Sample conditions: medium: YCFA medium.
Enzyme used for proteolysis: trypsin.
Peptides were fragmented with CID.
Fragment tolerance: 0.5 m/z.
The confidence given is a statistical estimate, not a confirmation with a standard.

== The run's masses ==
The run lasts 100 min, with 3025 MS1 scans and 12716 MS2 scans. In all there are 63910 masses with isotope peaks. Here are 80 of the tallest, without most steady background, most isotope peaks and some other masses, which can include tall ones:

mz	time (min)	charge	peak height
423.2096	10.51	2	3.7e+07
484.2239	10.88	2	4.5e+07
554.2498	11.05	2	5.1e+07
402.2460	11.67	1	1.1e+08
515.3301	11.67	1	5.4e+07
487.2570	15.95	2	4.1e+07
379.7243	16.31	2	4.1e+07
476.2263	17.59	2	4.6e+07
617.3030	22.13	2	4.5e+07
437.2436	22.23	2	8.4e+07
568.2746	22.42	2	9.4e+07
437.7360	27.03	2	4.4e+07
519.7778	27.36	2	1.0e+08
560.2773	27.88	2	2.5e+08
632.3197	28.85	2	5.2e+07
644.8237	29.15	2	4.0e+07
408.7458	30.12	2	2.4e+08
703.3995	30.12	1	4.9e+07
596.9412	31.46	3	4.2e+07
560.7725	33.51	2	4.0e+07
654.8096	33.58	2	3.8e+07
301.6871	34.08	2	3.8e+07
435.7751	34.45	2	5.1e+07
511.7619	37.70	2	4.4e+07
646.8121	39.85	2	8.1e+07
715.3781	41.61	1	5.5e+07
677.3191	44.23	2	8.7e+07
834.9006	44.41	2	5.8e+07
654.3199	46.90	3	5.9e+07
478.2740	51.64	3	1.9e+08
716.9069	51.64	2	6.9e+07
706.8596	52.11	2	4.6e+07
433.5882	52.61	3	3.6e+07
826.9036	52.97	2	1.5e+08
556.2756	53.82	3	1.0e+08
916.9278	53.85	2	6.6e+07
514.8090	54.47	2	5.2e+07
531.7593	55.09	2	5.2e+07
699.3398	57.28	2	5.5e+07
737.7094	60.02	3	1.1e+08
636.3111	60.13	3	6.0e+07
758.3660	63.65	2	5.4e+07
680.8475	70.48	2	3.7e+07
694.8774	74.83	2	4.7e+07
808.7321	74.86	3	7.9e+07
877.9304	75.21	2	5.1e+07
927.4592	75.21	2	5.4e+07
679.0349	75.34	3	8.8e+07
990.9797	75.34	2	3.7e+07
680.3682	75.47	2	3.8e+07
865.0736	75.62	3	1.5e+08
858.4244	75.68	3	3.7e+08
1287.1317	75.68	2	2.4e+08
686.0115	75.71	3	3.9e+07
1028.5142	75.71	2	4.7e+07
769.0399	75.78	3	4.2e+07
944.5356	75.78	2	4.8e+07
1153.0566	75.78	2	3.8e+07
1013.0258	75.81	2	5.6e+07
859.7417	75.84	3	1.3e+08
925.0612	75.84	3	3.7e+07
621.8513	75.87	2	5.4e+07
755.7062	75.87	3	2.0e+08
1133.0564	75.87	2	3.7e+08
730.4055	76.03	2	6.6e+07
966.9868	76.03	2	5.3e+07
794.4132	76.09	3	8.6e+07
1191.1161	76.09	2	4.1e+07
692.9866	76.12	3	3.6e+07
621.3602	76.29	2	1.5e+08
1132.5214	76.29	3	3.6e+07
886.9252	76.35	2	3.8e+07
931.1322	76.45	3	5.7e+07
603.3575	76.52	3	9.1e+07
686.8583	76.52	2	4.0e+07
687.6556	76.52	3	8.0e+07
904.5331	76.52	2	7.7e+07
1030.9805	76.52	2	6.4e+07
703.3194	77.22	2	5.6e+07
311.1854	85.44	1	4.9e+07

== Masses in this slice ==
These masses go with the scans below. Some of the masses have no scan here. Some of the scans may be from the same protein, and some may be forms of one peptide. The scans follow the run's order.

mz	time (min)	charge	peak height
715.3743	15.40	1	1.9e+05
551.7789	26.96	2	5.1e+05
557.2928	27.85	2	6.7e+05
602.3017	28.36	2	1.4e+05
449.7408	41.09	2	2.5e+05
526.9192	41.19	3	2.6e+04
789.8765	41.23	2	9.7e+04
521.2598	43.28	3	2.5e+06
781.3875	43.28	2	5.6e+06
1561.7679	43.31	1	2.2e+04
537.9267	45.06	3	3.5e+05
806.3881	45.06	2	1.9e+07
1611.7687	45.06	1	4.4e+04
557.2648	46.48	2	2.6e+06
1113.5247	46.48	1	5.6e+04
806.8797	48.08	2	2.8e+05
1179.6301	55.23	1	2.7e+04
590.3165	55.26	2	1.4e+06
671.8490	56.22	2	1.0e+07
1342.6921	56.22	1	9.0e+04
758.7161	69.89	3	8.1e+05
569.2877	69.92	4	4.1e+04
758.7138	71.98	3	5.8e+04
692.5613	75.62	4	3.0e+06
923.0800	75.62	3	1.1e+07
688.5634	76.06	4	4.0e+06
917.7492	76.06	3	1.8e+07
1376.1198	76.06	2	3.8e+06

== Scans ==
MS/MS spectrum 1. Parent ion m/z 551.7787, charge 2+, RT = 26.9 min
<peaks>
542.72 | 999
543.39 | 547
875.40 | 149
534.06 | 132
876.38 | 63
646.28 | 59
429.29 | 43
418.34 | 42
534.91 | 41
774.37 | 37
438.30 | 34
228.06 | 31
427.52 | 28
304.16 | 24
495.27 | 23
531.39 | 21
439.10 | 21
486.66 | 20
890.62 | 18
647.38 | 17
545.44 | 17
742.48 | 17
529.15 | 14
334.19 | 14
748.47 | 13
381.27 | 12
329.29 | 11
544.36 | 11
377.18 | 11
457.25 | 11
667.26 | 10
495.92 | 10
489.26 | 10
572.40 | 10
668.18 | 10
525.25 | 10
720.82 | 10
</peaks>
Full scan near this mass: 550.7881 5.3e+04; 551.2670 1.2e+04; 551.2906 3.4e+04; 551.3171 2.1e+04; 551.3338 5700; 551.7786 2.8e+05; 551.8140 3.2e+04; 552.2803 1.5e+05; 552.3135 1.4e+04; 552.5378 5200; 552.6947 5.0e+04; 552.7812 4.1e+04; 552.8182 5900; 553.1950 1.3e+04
Sequences that fit:
  LNTQDLNER | 99%
Assigned peaks: b2+ (228.06), y2+ (304.16), y3+ (418.34), y7++ (438.30), b4+ (457.25), y8++ (495.27), y4+ (531.39), precursor-H2O++ (542.72), y5+ (646.28), y5+ 13C (647.38), y6+ (774.37), y7+ (875.40), y7+ 13C (876.38)

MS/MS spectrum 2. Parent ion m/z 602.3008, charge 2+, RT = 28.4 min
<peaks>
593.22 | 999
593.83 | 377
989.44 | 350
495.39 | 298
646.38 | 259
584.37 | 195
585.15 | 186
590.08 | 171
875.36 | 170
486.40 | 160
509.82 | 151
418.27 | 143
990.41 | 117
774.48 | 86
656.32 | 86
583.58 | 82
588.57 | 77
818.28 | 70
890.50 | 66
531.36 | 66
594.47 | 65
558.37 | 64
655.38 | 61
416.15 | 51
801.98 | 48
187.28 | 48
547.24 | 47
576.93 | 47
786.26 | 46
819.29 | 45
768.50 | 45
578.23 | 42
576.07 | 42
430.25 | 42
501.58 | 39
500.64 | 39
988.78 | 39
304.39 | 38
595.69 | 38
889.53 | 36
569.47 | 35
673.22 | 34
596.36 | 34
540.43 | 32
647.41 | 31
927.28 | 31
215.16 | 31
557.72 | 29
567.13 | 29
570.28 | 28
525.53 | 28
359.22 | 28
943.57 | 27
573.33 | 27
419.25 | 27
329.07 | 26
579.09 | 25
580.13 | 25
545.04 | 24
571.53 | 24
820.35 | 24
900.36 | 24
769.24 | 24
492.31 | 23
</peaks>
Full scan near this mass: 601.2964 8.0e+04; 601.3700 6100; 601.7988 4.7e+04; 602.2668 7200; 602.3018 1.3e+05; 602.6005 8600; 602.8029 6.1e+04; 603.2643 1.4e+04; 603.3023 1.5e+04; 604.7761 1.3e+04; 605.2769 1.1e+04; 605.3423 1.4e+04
Against scan 1, this peptide measures about 101.04 Da heavier. Shared peaks include that scan's y3+, y4+, y5+, y6+, y7+ and y8++. Shifted by that mass: that scan's b4+ to 558.37 (b5+ here).
Sequences that fit:
  TLNTQDLNER | 99%
Assigned peaks: a2+ (187.28), b2+ (215.16), y3+ (418.27), y3+ 13C (419.25), b4+ (430.25), y8-H2O++ (486.40), y8++ (495.39), y4+ (531.36), b5-H2O+ (540.43), b5+ (558.37), precursor-H2O++ (593.22), y5+ (646.38), y5+ 13C (647.41), b6-H2O+ (655.38), b6-NH3+ (656.32), b7-H2O+ (768.50), y6+ (774.48), y7+ (875.36), y8+ (989.44), y8+ 13C (990.41)

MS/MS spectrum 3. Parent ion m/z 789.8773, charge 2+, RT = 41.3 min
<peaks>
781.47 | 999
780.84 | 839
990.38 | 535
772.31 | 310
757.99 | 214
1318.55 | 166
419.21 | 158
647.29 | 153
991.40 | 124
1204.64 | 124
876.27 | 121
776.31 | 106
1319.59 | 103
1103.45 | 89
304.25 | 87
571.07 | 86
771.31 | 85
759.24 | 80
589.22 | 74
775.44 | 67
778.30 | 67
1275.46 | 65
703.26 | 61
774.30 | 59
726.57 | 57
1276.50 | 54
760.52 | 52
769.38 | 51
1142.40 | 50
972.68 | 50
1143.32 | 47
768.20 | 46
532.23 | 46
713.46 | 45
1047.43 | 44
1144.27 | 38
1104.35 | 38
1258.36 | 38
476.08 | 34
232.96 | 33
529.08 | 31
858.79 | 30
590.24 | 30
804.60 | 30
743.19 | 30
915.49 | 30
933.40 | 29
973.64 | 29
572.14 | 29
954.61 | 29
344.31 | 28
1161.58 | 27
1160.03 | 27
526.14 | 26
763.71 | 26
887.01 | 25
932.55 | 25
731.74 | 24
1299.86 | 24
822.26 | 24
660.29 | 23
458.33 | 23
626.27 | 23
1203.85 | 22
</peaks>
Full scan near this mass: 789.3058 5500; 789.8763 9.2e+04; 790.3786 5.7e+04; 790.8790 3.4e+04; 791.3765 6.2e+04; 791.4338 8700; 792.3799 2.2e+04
Sequences that fit:
  M(ox)INTLNTQDLN(deam)ER | 98%
Assigned peaks: a2+ (232.96), y2+ (304.25), y3+ (419.21), b4+ (476.08), y4+ (532.23), b5-H2O+ (571.07), b5+ (589.22), b5+ 13C (590.24), y5+ (647.29), b6+ (703.26), y6+ (775.44), a7+ (776.31), precursor-H2O++ (780.84), y7+ (876.27), b8-NH3+ (915.49), b8+ (932.55), y8+ (990.38), y8+ 13C (991.40), b9+ (1047.43), y9+ (1103.45), y9+ 13C (1104.35), b10-H2O+ (1142.40), y10+ (1204.64), b11-NH3+ (1258.36), b11+ (1275.46), b11+ 13C (1276.50), y11+ (1318.55), y11+ 13C (1319.59)

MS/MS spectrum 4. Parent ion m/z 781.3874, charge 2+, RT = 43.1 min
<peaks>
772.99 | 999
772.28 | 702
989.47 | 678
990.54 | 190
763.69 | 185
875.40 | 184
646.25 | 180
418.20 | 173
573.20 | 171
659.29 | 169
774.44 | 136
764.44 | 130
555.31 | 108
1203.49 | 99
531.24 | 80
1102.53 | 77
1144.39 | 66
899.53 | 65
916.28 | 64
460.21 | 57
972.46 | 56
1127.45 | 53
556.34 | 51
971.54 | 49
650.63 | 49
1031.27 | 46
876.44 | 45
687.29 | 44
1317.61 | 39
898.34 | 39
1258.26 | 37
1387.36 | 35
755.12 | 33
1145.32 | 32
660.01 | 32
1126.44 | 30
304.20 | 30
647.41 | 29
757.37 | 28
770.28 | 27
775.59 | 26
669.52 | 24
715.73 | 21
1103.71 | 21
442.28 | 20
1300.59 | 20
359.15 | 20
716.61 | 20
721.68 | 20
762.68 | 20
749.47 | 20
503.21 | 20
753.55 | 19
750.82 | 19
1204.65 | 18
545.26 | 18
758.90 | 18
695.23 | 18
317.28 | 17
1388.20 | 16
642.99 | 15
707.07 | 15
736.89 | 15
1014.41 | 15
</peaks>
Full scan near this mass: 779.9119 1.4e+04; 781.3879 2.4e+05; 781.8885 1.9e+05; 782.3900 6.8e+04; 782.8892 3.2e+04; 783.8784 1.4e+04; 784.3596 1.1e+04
Relative to scan 2, the neutral mass is about 358.17 Da heavier. Shared peaks include that scan's y3+, y4+, y5+, y6+, y7+ and y8+. Moved by the same mass: scan 2's b2+ to 573.20 (b5+ here), b5+ to 916.28 (b8+ here).
Sequences that fit:
  MINTLNTQDLNER | 99%
Assigned peaks: y2+ (304.20), b3+ (359.15), y3+ (418.20), b4-H2O+ (442.28), b4+ (460.21), y4+ (531.24), b5-H2O+ (555.31), b5+ (573.20), y5+ (646.25), y5+ 13C (647.41), y11++ or a6+ (659.29), b6+ (687.29), y6-NH3+ (757.37), b7-H2O+ (770.28), precursor-H2O++ (772.28), y6+ (774.44), y6+ 13C (775.59), y7+ (875.40), y7+ 13C (876.44), b8-H2O+ (898.34), b8-NH3+ (899.53), b8+ (916.28), y8-H2O+ (971.54), y8-NH3+ (972.46), y8+ (989.47), y8+ 13C (990.54), b9-NH3+ (1014.41), y9+ (1102.53), y9+ 13C (1103.71), b10-H2O+ (1126.44), b10-NH3+ (1127.45), y10+ (1203.49), y10+ 13C (1204.65), y11-NH3+ (1300.59), y11+ (1317.61)

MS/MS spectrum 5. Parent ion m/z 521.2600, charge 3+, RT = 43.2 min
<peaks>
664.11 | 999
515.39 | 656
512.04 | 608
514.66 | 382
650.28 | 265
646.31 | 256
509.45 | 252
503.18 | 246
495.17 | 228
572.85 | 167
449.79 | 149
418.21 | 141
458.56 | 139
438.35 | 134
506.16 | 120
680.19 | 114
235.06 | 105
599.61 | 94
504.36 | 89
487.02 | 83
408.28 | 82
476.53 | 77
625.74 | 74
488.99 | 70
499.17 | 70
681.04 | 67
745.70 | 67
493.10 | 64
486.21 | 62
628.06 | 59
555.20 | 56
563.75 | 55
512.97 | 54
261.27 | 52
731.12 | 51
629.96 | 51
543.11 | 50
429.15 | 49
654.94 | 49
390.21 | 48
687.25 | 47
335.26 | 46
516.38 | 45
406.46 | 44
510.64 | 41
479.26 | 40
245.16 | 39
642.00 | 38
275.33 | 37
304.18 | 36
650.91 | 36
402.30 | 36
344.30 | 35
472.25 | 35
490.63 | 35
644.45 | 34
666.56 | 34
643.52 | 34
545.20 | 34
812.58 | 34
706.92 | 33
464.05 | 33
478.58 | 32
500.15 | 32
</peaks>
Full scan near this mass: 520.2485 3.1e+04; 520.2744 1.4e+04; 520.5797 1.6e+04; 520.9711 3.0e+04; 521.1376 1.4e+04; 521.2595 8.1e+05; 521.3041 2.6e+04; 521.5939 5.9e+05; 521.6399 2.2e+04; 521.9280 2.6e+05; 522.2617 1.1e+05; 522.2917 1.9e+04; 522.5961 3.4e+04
Same neutral mass as scan 4, at another charge and at about the same time. The peaks in common include scan 4's b6+, y2+, y3+ and y5+.
Sequences that fit:
  MINTLNTQDLNER | 99%
Assigned peaks: b2+ (245.16), y2+ (304.18), y3+ (418.21), y7++ (438.35), b8-H2O++ (449.79), b8++ (458.56), y8++ (495.17), precursor-H2O+++ (515.39), b10++ (572.85), y5+ (646.31), y11-H2O++ (650.28), b6+ (687.25)

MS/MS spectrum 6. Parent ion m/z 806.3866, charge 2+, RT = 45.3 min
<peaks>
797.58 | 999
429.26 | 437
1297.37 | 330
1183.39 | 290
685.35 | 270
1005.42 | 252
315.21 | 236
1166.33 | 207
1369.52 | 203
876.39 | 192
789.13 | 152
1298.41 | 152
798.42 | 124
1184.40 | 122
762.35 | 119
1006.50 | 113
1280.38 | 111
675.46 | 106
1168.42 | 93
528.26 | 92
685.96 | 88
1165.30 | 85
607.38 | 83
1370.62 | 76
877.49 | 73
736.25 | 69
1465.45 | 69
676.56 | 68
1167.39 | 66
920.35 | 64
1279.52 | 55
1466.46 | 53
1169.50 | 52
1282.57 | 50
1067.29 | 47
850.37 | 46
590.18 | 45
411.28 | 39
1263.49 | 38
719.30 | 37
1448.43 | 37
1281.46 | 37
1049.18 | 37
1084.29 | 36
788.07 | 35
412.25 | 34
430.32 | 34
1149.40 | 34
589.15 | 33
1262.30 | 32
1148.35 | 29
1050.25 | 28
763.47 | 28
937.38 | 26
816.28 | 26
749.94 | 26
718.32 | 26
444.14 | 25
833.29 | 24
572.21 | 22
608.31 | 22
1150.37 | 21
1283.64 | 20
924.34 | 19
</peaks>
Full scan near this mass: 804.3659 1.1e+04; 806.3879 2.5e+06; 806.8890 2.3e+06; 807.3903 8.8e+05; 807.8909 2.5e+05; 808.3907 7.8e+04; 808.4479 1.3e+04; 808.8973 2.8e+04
Sequences that fit:
  LESNYENSFVNPAK | 99%
Assigned peaks: y3+ (315.21), y4-H2O+ (411.28), y4+ (429.26), y4+ 13C (430.32), b4+ (444.14), y5+ (528.26), b5-H2O+ (589.15), b5-NH3+ (590.18), b5+ (607.38), b5+ 13C (608.31), y6+ (675.46), y12++ (685.35), b6-H2O+ (718.32), b6-NH3+ (719.30), b6+ (736.25), y13++ (749.94), y7+ (762.35), y7+ 13C (763.47), precursor-H2O++ (797.58), b7-NH3+ (833.29), b7+ (850.37), y8+ (876.39), y8+ 13C (877.49), b8-NH3+ (920.35), b8+ (937.38), y9+ (1005.42), y9+ 13C (1006.50), b9-NH3+ (1067.29), b9+ (1084.29), b10-H2O+ (1165.30), b10-NH3+ (1166.33), b10-NH3+ 13C (1167.39), y10+ (1168.42), y10+ 13C (1169.50), b10+ (1183.39), b10+ 13C (1184.40), b11-H2O+ (1279.52), b11-NH3+ (1280.38), b11-NH3+ 13C (1281.46), y11+ (1282.57), y11+ 13C (1283.64), b11+ (1297.37), b11+ 13C (1298.41), y12+ (1369.52), y12+ 13C (1370.62), b13-NH3+ (1448.43), b13+ (1465.45), b13+ 13C (1466.46)

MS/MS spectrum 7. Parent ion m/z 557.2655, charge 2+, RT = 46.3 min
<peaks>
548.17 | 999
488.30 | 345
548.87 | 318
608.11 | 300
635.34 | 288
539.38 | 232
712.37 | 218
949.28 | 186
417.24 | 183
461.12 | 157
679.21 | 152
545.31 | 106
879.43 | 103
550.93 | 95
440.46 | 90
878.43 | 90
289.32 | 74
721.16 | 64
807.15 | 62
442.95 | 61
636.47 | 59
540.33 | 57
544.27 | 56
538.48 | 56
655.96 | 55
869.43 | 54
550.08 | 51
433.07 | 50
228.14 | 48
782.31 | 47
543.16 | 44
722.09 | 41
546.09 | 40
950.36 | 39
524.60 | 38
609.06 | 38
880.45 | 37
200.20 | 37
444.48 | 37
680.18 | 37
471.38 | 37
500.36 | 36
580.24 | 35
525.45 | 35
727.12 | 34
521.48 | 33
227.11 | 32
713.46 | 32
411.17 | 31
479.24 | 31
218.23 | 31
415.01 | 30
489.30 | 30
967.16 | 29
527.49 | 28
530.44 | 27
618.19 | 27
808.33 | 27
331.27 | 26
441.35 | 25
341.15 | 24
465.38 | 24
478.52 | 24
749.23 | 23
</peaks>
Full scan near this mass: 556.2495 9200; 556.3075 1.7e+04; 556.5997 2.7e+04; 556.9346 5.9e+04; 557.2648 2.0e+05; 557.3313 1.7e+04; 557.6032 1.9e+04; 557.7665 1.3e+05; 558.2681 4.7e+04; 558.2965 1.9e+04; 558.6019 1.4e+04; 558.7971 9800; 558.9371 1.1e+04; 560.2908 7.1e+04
Sequences that fit:
  EDSFFAQAAK | 99%
Assigned peaks: y2+ (218.23), b2-H2O+ (227.11), y3+ (289.32), y4+ (417.24), b4-H2O+ (461.12), b4+ (479.24), y5+ (488.30), y5+ 13C (489.30), precursor-H2O++ (548.17), b5-H2O+ (608.11), b5-H2O+ 13C (609.06), y6+ (635.34), y6+ 13C (636.47), b6-H2O+ (679.21), b6-H2O+ 13C (680.18), y7+ (782.31), y8+ (869.43), b8-H2O+ (878.43), b8-NH3+ (879.43), b8-NH3+ 13C (880.45), b9-H2O+ (949.28)

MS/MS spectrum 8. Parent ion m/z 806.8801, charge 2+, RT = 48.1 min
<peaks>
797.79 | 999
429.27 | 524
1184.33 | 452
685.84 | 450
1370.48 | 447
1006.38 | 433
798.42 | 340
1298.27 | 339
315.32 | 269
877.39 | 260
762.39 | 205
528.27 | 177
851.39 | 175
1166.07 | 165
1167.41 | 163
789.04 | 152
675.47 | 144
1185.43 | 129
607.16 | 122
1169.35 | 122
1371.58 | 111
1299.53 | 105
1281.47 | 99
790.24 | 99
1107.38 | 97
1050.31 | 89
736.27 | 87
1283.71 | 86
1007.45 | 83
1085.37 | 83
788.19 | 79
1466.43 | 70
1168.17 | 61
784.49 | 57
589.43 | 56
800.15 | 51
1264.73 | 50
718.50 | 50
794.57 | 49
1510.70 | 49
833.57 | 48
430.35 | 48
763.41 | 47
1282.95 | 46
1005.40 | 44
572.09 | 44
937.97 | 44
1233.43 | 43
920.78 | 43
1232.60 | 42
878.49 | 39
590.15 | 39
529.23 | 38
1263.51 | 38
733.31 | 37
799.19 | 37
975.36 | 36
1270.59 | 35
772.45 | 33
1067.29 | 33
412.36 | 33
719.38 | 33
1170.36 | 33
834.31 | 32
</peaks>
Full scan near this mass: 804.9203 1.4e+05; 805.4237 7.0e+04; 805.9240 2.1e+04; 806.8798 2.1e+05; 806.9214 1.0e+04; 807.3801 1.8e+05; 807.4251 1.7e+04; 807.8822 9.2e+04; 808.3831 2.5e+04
Against scan 6, the neutral mass is about 0.99 Da heavier. Recurring here: that scan's b5+, b6+, y3+, y4+, y5+, y6+, y7+ and y12++.
Sequences that fit:
  LESNYEN(deam)SFVNPAK | 99%
Assigned peaks: y3+ (315.32), y4+ (429.27), y4+ 13C (430.35), y5+ (528.27), y5+ 13C (529.23), b5-NH3+ (590.15), b5+ (607.16), y6+ (675.47), y12++ (685.84), b6+ (736.27), y7+ (762.39), y7+ 13C (763.41), precursor-H2O++ (797.79), b7-NH3+ (834.31), b7+ (851.39), y8+ (877.39), y8+ 13C (878.49), y9+ (1006.38), y9+ 13C (1007.45), b9-H2O+ (1067.29), b9+ (1085.37), b10-NH3+ (1167.41), y10+ (1169.35), y10+ 13C (1170.36), b10+ (1184.33), b10+ 13C (1185.43), a11+ (1270.59), b11-NH3+ (1281.47), y11+ (1283.71), b11+ (1298.27), y12+ (1370.48), y12+ 13C (1371.58), b13+ (1466.43)

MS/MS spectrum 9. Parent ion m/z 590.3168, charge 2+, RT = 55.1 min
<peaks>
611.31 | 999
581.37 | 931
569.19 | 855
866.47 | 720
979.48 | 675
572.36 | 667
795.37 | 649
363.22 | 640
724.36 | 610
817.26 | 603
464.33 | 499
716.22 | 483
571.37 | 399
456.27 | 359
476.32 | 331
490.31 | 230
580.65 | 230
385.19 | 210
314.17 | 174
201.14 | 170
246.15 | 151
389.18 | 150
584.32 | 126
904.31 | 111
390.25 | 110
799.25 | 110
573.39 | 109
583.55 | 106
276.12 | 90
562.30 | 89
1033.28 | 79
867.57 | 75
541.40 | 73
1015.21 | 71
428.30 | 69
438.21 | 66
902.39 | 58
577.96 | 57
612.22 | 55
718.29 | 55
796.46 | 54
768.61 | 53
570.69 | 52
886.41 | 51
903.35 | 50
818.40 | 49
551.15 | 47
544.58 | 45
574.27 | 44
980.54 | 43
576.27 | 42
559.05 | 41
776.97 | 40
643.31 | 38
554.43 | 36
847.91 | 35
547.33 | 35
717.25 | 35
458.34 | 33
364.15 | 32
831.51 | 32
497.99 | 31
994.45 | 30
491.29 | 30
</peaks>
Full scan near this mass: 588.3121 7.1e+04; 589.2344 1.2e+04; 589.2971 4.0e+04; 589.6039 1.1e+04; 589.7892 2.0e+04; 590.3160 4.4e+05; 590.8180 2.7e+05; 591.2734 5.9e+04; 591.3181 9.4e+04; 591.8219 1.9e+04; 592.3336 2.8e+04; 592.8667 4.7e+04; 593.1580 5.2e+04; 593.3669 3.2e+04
Sequences that fit:
  AEIAAIFTSEK | 99%
Assigned peaks: b2+ (201.14), y2+ (276.12), b3+ (314.17), y3+ (363.22), y3+ 13C (364.15), b4+ (385.19), y7-H2O++ (389.18), a5+ (428.30), b5-H2O+ (438.21), b5+ (456.27), y4+ (464.33), y9++ (490.31), a6+ (541.40), b6+ (569.19), precursor-H2O++ (581.37), y5+ (611.31), y5+ 13C (612.22), y6+ (724.36), y7+ (795.37), y7+ 13C (796.46), y8+ (866.47), y8+ 13C (867.57), b9-H2O+ (886.41), y9+ (979.48), y9+ 13C (980.54)

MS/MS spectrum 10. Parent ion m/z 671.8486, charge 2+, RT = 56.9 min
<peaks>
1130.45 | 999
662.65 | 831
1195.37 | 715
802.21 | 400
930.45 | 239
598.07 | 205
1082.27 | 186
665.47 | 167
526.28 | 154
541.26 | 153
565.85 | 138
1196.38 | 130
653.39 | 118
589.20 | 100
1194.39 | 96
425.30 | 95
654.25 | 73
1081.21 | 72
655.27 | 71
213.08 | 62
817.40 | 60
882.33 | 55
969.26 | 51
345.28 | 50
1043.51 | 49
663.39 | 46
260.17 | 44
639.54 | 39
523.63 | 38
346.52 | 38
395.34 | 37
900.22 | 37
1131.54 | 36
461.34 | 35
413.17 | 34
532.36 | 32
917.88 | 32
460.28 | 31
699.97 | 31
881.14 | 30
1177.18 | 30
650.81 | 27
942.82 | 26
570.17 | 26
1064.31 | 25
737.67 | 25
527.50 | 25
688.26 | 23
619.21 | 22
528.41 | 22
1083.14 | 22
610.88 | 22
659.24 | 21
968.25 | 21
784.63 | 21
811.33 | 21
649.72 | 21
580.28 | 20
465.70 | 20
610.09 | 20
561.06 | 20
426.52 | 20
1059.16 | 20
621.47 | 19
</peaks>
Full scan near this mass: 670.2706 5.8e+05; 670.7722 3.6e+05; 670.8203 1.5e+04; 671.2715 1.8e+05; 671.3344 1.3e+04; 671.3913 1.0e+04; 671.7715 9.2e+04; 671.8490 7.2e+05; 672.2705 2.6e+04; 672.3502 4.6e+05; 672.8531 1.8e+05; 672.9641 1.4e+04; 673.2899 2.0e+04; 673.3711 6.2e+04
Sequences that fit:
  LVSLQFETYDK | 99%
Assigned peaks: b2+ (213.08), b4-H2O+ (395.34), b4+ (413.17), y3+ (425.30), y7++ (465.70), y4+ (526.28), b5+ (541.26), y9++ (565.85), precursor-H2O++ (662.65), b6+ (688.26), y6+ (802.21), b7+ (817.40), y7+ (930.45), y8+ (1043.51), y9+ (1130.45), y9+ 13C (1131.54)

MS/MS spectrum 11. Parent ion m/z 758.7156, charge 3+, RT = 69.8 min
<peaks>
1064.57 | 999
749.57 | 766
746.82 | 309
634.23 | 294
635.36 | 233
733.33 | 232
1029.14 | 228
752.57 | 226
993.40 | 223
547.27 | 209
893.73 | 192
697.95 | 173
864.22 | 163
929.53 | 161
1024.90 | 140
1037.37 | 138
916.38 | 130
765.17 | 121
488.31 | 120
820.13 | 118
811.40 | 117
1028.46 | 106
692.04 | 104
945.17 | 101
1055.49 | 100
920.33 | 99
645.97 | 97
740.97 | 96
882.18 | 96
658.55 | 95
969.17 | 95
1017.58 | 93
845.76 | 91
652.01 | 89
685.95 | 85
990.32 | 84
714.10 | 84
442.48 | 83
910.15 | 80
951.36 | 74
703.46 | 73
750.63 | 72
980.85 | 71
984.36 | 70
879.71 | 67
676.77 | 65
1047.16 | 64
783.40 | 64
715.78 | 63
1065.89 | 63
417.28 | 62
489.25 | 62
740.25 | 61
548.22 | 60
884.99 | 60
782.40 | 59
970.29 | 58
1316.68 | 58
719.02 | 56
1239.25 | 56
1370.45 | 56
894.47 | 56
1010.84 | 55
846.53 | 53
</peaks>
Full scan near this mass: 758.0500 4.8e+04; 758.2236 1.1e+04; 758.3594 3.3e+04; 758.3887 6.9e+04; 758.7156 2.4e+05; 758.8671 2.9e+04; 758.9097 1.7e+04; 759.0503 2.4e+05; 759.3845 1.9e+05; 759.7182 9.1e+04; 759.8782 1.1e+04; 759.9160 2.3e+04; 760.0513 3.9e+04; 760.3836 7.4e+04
Against scan 7, the neutral mass is about 1160.61 Da heavier. The peaks in common include scan 7's y4+, y5+ and y7+.
Sequences that fit:
  AEIAAIFTSEKEDSFFAQAAK | 99%
Assigned peaks: y4+ (417.28), y5+ (488.31), b12++ (645.97), y12++ (685.95), b13++ (703.46), b14++ (746.82), y7+ (782.40), b15-H2O++ (811.40), b16-H2O++ (884.99), y16++ (910.15), b17++ (929.53), y18++ (980.85), b18++ (993.40), y19++ (1037.37), b20-H2O++ (1055.49), b20++ (1064.57)

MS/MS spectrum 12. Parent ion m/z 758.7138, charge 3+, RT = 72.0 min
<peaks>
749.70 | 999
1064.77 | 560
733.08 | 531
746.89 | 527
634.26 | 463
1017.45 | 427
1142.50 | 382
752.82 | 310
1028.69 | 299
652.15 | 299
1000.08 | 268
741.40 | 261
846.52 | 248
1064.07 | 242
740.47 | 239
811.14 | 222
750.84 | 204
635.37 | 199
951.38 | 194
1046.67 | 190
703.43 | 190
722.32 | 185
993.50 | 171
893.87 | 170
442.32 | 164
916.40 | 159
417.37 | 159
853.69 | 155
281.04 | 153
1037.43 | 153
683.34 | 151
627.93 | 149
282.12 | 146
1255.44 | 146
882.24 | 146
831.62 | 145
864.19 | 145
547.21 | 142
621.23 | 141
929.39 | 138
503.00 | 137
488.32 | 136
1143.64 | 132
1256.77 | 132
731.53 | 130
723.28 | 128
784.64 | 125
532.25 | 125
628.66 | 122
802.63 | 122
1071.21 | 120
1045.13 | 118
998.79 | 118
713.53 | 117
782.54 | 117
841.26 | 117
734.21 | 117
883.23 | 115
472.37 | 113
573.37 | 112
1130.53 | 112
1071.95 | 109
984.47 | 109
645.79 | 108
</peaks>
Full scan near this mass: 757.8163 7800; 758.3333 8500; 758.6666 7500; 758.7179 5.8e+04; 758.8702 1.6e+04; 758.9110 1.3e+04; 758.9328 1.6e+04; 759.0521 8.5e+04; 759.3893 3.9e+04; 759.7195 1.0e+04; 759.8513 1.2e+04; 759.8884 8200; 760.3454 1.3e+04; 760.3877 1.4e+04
The same precursor as scan 11, but 2 min later. The peaks in common include that scan's b14++, b17++, b18++, b20++, y4+, y5+, y7+ and y19++.
Sequences that fit:
  AEIAAIFTSEKEDSFFAQAAK | 99%
Assigned peaks: y4+ (417.37), y5+ (488.32), y11++ (621.23), b12++ (645.79), b13++ (703.43), b14++ (746.89), precursor-H2O+++ (752.82), y7+ (782.54), y15++ (853.69), b16++ (893.87), b17++ (929.39), y9+ (984.47), b18++ (993.50), y19++ (1037.43), b20++ (1064.77)

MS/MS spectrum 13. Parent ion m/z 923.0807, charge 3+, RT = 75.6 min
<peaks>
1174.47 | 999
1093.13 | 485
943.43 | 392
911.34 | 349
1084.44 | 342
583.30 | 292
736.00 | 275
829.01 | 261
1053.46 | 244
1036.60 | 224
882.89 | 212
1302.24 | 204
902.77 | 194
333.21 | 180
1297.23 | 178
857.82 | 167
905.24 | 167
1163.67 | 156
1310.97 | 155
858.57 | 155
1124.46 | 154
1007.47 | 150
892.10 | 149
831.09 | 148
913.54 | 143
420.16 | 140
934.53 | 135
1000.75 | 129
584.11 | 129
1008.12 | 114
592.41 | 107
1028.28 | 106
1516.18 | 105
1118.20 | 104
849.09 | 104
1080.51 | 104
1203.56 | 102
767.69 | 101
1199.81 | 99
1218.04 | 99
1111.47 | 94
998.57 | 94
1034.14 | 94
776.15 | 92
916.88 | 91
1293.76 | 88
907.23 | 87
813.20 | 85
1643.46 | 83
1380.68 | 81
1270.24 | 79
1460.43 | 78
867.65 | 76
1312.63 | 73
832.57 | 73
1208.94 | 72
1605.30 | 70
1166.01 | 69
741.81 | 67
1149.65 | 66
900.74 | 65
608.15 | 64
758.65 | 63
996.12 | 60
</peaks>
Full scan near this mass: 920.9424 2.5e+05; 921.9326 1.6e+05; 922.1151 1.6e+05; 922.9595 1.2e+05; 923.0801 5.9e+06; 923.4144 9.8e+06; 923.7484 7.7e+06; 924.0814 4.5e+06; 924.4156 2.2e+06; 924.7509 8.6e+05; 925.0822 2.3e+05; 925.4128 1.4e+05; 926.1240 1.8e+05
Sequences that fit:
  LADGSFYELDADAM(ox)QAGNDALYSWK | 90%
Assigned peaks: y2+ (333.21), y3+ (420.16), y4+ (583.30), y4+ 13C (584.11), y13++ (736.00), b14++ (758.65), y15++ (829.01), b16-H2O++ (849.09), b16++ (857.82), y18-H2O++ (998.57), b19++ (1000.75), y18++ (1007.47), b20++ (1036.60), y9+ (1053.46), b21-H2O++ (1084.44), b21++ (1093.13), b10+ (1111.47), y10+ (1124.46), b22++ (1174.47), b23-H2O++ (1208.94), b23++ (1218.04), b24-H2O++ (1302.24), b24++ (1310.97), b15+ (1643.46)

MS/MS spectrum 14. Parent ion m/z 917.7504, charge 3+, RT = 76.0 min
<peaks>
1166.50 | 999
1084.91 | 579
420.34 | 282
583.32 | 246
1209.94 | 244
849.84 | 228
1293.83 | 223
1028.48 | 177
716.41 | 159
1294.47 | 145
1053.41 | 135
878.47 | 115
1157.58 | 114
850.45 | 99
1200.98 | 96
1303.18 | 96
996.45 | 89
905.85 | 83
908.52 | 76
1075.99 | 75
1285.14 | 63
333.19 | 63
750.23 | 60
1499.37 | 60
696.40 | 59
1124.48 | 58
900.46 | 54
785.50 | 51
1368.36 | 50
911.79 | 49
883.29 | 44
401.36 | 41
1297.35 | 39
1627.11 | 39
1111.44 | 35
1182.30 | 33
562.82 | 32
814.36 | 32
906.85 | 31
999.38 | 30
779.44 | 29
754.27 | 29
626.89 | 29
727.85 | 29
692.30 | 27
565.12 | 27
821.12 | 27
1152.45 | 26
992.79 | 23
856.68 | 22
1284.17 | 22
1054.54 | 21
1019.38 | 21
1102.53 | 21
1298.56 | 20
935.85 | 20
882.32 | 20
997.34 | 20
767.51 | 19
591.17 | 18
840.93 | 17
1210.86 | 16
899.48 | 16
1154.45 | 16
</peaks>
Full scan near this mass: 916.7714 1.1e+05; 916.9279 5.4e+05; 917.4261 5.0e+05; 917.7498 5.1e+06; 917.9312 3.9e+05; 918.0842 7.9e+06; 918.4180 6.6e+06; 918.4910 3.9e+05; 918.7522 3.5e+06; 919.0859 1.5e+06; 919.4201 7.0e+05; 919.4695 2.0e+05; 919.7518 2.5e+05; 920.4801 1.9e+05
Relative to scan 13, this peptide measures about 15.99 Da lighter. The peaks in common include that scan's b10+, y2+, y3+, y4+, y9+ and y10+. Moved by the same mass, divided by the ion's charge: that scan's b16++ to 849.84, b20++ to 1028.48, b21++ to 1084.91, b22++ to 1166.50, b23++ to 1209.94.
Sequences that fit:
  LADGSFYELDADAMQAGNDALYSWK | 99%
Assigned peaks: y2+ (333.19), y3+ (420.34), y10++ (562.82), y4+ (583.32), y11++ (626.89), y12++ (692.30), y5+ (696.40), y13++ (727.85), b7+ (754.27), y14++ (785.50), b15++ (814.36), y15++ (821.12), b16++ (849.84), y16++ or b17++ (878.47), b8+ (883.29), precursor-H2O+++ (911.79), y8+ or b9+ (996.45), y18++ (999.38), b20-H2O++ (1019.38), b20++ (1028.48), y9+ (1053.41), y9+ 13C (1054.54), b21-H2O++ (1075.99), b21++ (1084.91), b10+ (1111.44), y10+ (1124.48), b22-H2O++ (1157.58), b22++ (1166.50), b23-H2O++ (1200.98), b23++ (1209.94), y23++ (1284.17), b24-H2O++ or b24-NH3++ (1294.47), b24++ (1303.18)

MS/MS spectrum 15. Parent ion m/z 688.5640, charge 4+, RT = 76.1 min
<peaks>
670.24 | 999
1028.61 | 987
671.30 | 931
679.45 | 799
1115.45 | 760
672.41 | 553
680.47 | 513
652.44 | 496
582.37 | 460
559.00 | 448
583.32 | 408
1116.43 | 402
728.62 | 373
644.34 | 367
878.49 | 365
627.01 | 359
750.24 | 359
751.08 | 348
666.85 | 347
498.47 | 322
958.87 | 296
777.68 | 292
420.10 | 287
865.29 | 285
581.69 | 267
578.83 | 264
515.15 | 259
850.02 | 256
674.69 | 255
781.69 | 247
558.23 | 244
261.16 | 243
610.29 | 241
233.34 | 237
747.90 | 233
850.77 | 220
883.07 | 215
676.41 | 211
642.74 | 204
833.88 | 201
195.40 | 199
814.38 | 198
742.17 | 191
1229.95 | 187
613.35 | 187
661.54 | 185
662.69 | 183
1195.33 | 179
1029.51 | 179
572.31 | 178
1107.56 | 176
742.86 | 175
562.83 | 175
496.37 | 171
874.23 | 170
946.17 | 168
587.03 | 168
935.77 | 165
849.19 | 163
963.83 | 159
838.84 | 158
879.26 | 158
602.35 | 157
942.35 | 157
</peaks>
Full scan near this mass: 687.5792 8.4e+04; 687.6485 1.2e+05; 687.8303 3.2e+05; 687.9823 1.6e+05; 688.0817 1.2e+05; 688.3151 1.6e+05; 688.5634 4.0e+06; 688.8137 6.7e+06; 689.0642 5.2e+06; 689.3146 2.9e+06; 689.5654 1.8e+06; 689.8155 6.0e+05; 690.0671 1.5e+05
Same neutral mass as scan 14, in a different charge state and at about the same time. Recurring here: that scan's b15++, b16++, b20++, y3+, y10++ and y11++.
Sequences that fit:
  LADGSFYELDADAMQAGNDALYSWK | 90%
Assigned peaks: y3+ (420.10), y10++ (562.83), y11++ (627.01), b14++ (750.24), b15++ (814.38), b16++ (850.02), b8-H2O+ or y7-NH3+ (865.29), y16++ or b17++ (878.49), b18++ (935.77), b20++ (1028.61), y10-NH3+ (1107.56)

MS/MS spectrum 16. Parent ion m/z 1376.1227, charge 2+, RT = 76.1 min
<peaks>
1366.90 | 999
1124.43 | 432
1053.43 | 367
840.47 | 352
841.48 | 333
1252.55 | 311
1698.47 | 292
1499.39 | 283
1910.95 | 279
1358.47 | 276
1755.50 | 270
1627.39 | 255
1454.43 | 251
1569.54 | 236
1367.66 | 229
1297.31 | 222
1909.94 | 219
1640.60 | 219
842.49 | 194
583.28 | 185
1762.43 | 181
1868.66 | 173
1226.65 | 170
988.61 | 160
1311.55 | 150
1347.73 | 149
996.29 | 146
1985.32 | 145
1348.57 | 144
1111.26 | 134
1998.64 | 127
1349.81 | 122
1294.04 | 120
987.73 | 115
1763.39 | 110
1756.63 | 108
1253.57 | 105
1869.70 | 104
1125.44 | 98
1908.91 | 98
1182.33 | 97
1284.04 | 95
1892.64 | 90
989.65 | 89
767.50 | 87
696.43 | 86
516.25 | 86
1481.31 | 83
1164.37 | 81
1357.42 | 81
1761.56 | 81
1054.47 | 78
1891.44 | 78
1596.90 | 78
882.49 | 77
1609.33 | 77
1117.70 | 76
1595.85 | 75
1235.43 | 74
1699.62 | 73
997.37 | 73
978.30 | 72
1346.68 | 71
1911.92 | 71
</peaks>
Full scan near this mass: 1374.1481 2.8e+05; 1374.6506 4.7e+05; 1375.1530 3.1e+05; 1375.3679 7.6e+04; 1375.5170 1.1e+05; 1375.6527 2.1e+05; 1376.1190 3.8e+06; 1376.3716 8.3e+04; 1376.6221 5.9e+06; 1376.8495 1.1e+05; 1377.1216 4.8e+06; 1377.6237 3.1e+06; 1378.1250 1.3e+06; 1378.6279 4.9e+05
Same neutral mass as scan 14, in a different charge state and at about the same time. Shared peaks include that scan's b10+, y4+, y9+, y10+ and y23++.
Sequences that fit:
  LADGSFYELDADAMQAGNDALYSWK | 99%
Assigned peaks: y4+ (583.28), y7+ (882.49), y8+ or b9+ (996.29), y9+ (1053.43), y9+ 13C (1054.47), b10+ (1111.26), y10+ (1124.43), y10+ 13C (1125.44), b11-H2O+ (1164.37), b11+ (1182.33), y22++ (1226.65), y11-NH3+ (1235.43), y11+ (1252.55), y11+ 13C (1253.57), y23++ (1284.04), b12+ (1297.31), precursor-H2O++ (1366.90), y13+ (1454.43), b14-H2O+ (1481.31), b14+ (1499.39), y14+ (1569.54), b15-H2O+ (1609.33), b15+ (1627.39), y15+ (1640.60), b16+ (1698.47), b16+ 13C (1699.62), y16+ or b17+ (1755.50), y17+ (1868.66)

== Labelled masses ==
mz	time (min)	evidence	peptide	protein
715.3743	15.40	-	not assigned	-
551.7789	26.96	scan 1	LNTQDLNER	Leucyl aminopeptidase (Aminopeptidase T) (A0A1M5QEV9)
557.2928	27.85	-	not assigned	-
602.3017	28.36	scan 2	TLNTQDLNER	Leucyl aminopeptidase (Aminopeptidase T) (A0A1M5QEV9)
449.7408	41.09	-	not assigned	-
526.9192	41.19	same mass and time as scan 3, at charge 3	M(ox)INTLNTQDLN(deam)ER	Leucyl aminopeptidase (Aminopeptidase T) (A0A1M5QEV9)
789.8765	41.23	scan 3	M(ox)INTLNTQDLN(deam)ER	Leucyl aminopeptidase (Aminopeptidase T) (A0A1M5QEV9)
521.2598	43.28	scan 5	MINTLNTQDLNER	Leucyl aminopeptidase (Aminopeptidase T) (A0A1M5QEV9)
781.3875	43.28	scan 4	MINTLNTQDLNER	Leucyl aminopeptidase (Aminopeptidase T) (A0A1M5QEV9)
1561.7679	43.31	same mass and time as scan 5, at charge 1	MINTLNTQDLNER	Leucyl aminopeptidase (Aminopeptidase T) (A0A1M5QEV9)
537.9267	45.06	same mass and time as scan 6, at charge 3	LESNYENSFVNPAK	Leucyl aminopeptidase (Aminopeptidase T) (A0A1M5QEV9)
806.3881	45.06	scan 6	LESNYENSFVNPAK	Leucyl aminopeptidase (Aminopeptidase T) (A0A1M5QEV9)
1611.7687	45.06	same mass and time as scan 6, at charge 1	LESNYENSFVNPAK	Leucyl aminopeptidase (Aminopeptidase T) (A0A1M5QEV9)
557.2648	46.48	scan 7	EDSFFAQAAK	Leucyl aminopeptidase (Aminopeptidase T) (A0A1M5QEV9)
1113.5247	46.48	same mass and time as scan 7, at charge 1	EDSFFAQAAK	Leucyl aminopeptidase (Aminopeptidase T) (A0A1M5QEV9)
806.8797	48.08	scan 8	LESNYEN(deam)SFVNPAK	Leucyl aminopeptidase (Aminopeptidase T) (A0A1M5QEV9)
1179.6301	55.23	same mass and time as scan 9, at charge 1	AEIAAIFTSEK	Leucyl aminopeptidase (Aminopeptidase T) (A0A1M5QEV9)
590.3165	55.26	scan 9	AEIAAIFTSEK	Leucyl aminopeptidase (Aminopeptidase T) (A0A1M5QEV9)
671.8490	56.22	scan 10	LVSLQFETYDK	Leucyl aminopeptidase (Aminopeptidase T) (A0A1M5QEV9)
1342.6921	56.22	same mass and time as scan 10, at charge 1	LVSLQFETYDK	Leucyl aminopeptidase (Aminopeptidase T) (A0A1M5QEV9)
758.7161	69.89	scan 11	AEIAAIFTSEKEDSFFAQAAK	Leucyl aminopeptidase (Aminopeptidase T) (A0A1M5QEV9)
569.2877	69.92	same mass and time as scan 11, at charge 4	AEIAAIFTSEKEDSFFAQAAK	Leucyl aminopeptidase (Aminopeptidase T) (A0A1M5QEV9)
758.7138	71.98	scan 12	AEIAAIFTSEKEDSFFAQAAK	Leucyl aminopeptidase (Aminopeptidase T) (A0A1M5QEV9)
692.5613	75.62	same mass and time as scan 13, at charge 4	LADGSFYELDADAM(ox)QAGNDALYSWK	Leucyl aminopeptidase (Aminopeptidase T) (A0A1M5QEV9)
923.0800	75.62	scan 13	LADGSFYELDADAM(ox)QAGNDALYSWK	Leucyl aminopeptidase (Aminopeptidase T) (A0A1M5QEV9)
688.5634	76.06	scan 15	LADGSFYELDADAMQAGNDALYSWK	Leucyl aminopeptidase (Aminopeptidase T) (A0A1M5QEV9)
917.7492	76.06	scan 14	LADGSFYELDADAMQAGNDALYSWK	Leucyl aminopeptidase (Aminopeptidase T) (A0A1M5QEV9)
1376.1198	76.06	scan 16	LADGSFYELDADAMQAGNDALYSWK	Leucyl aminopeptidase (Aminopeptidase T) (A0A1M5QEV9)

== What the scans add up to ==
- Scans 1, 2, 3, 4, 5, 6, 7, 8, 9, 10, 11, 12, 13, 14, 15 and 16: 9 peptides of Leucyl aminopeptidase (Aminopeptidase T) (SAMN02745229_00281, A0A1M5QEV9, Butyrivibrio fibrisolvens). These scans cover residues 1-13 and 19-89 of its 666 residues.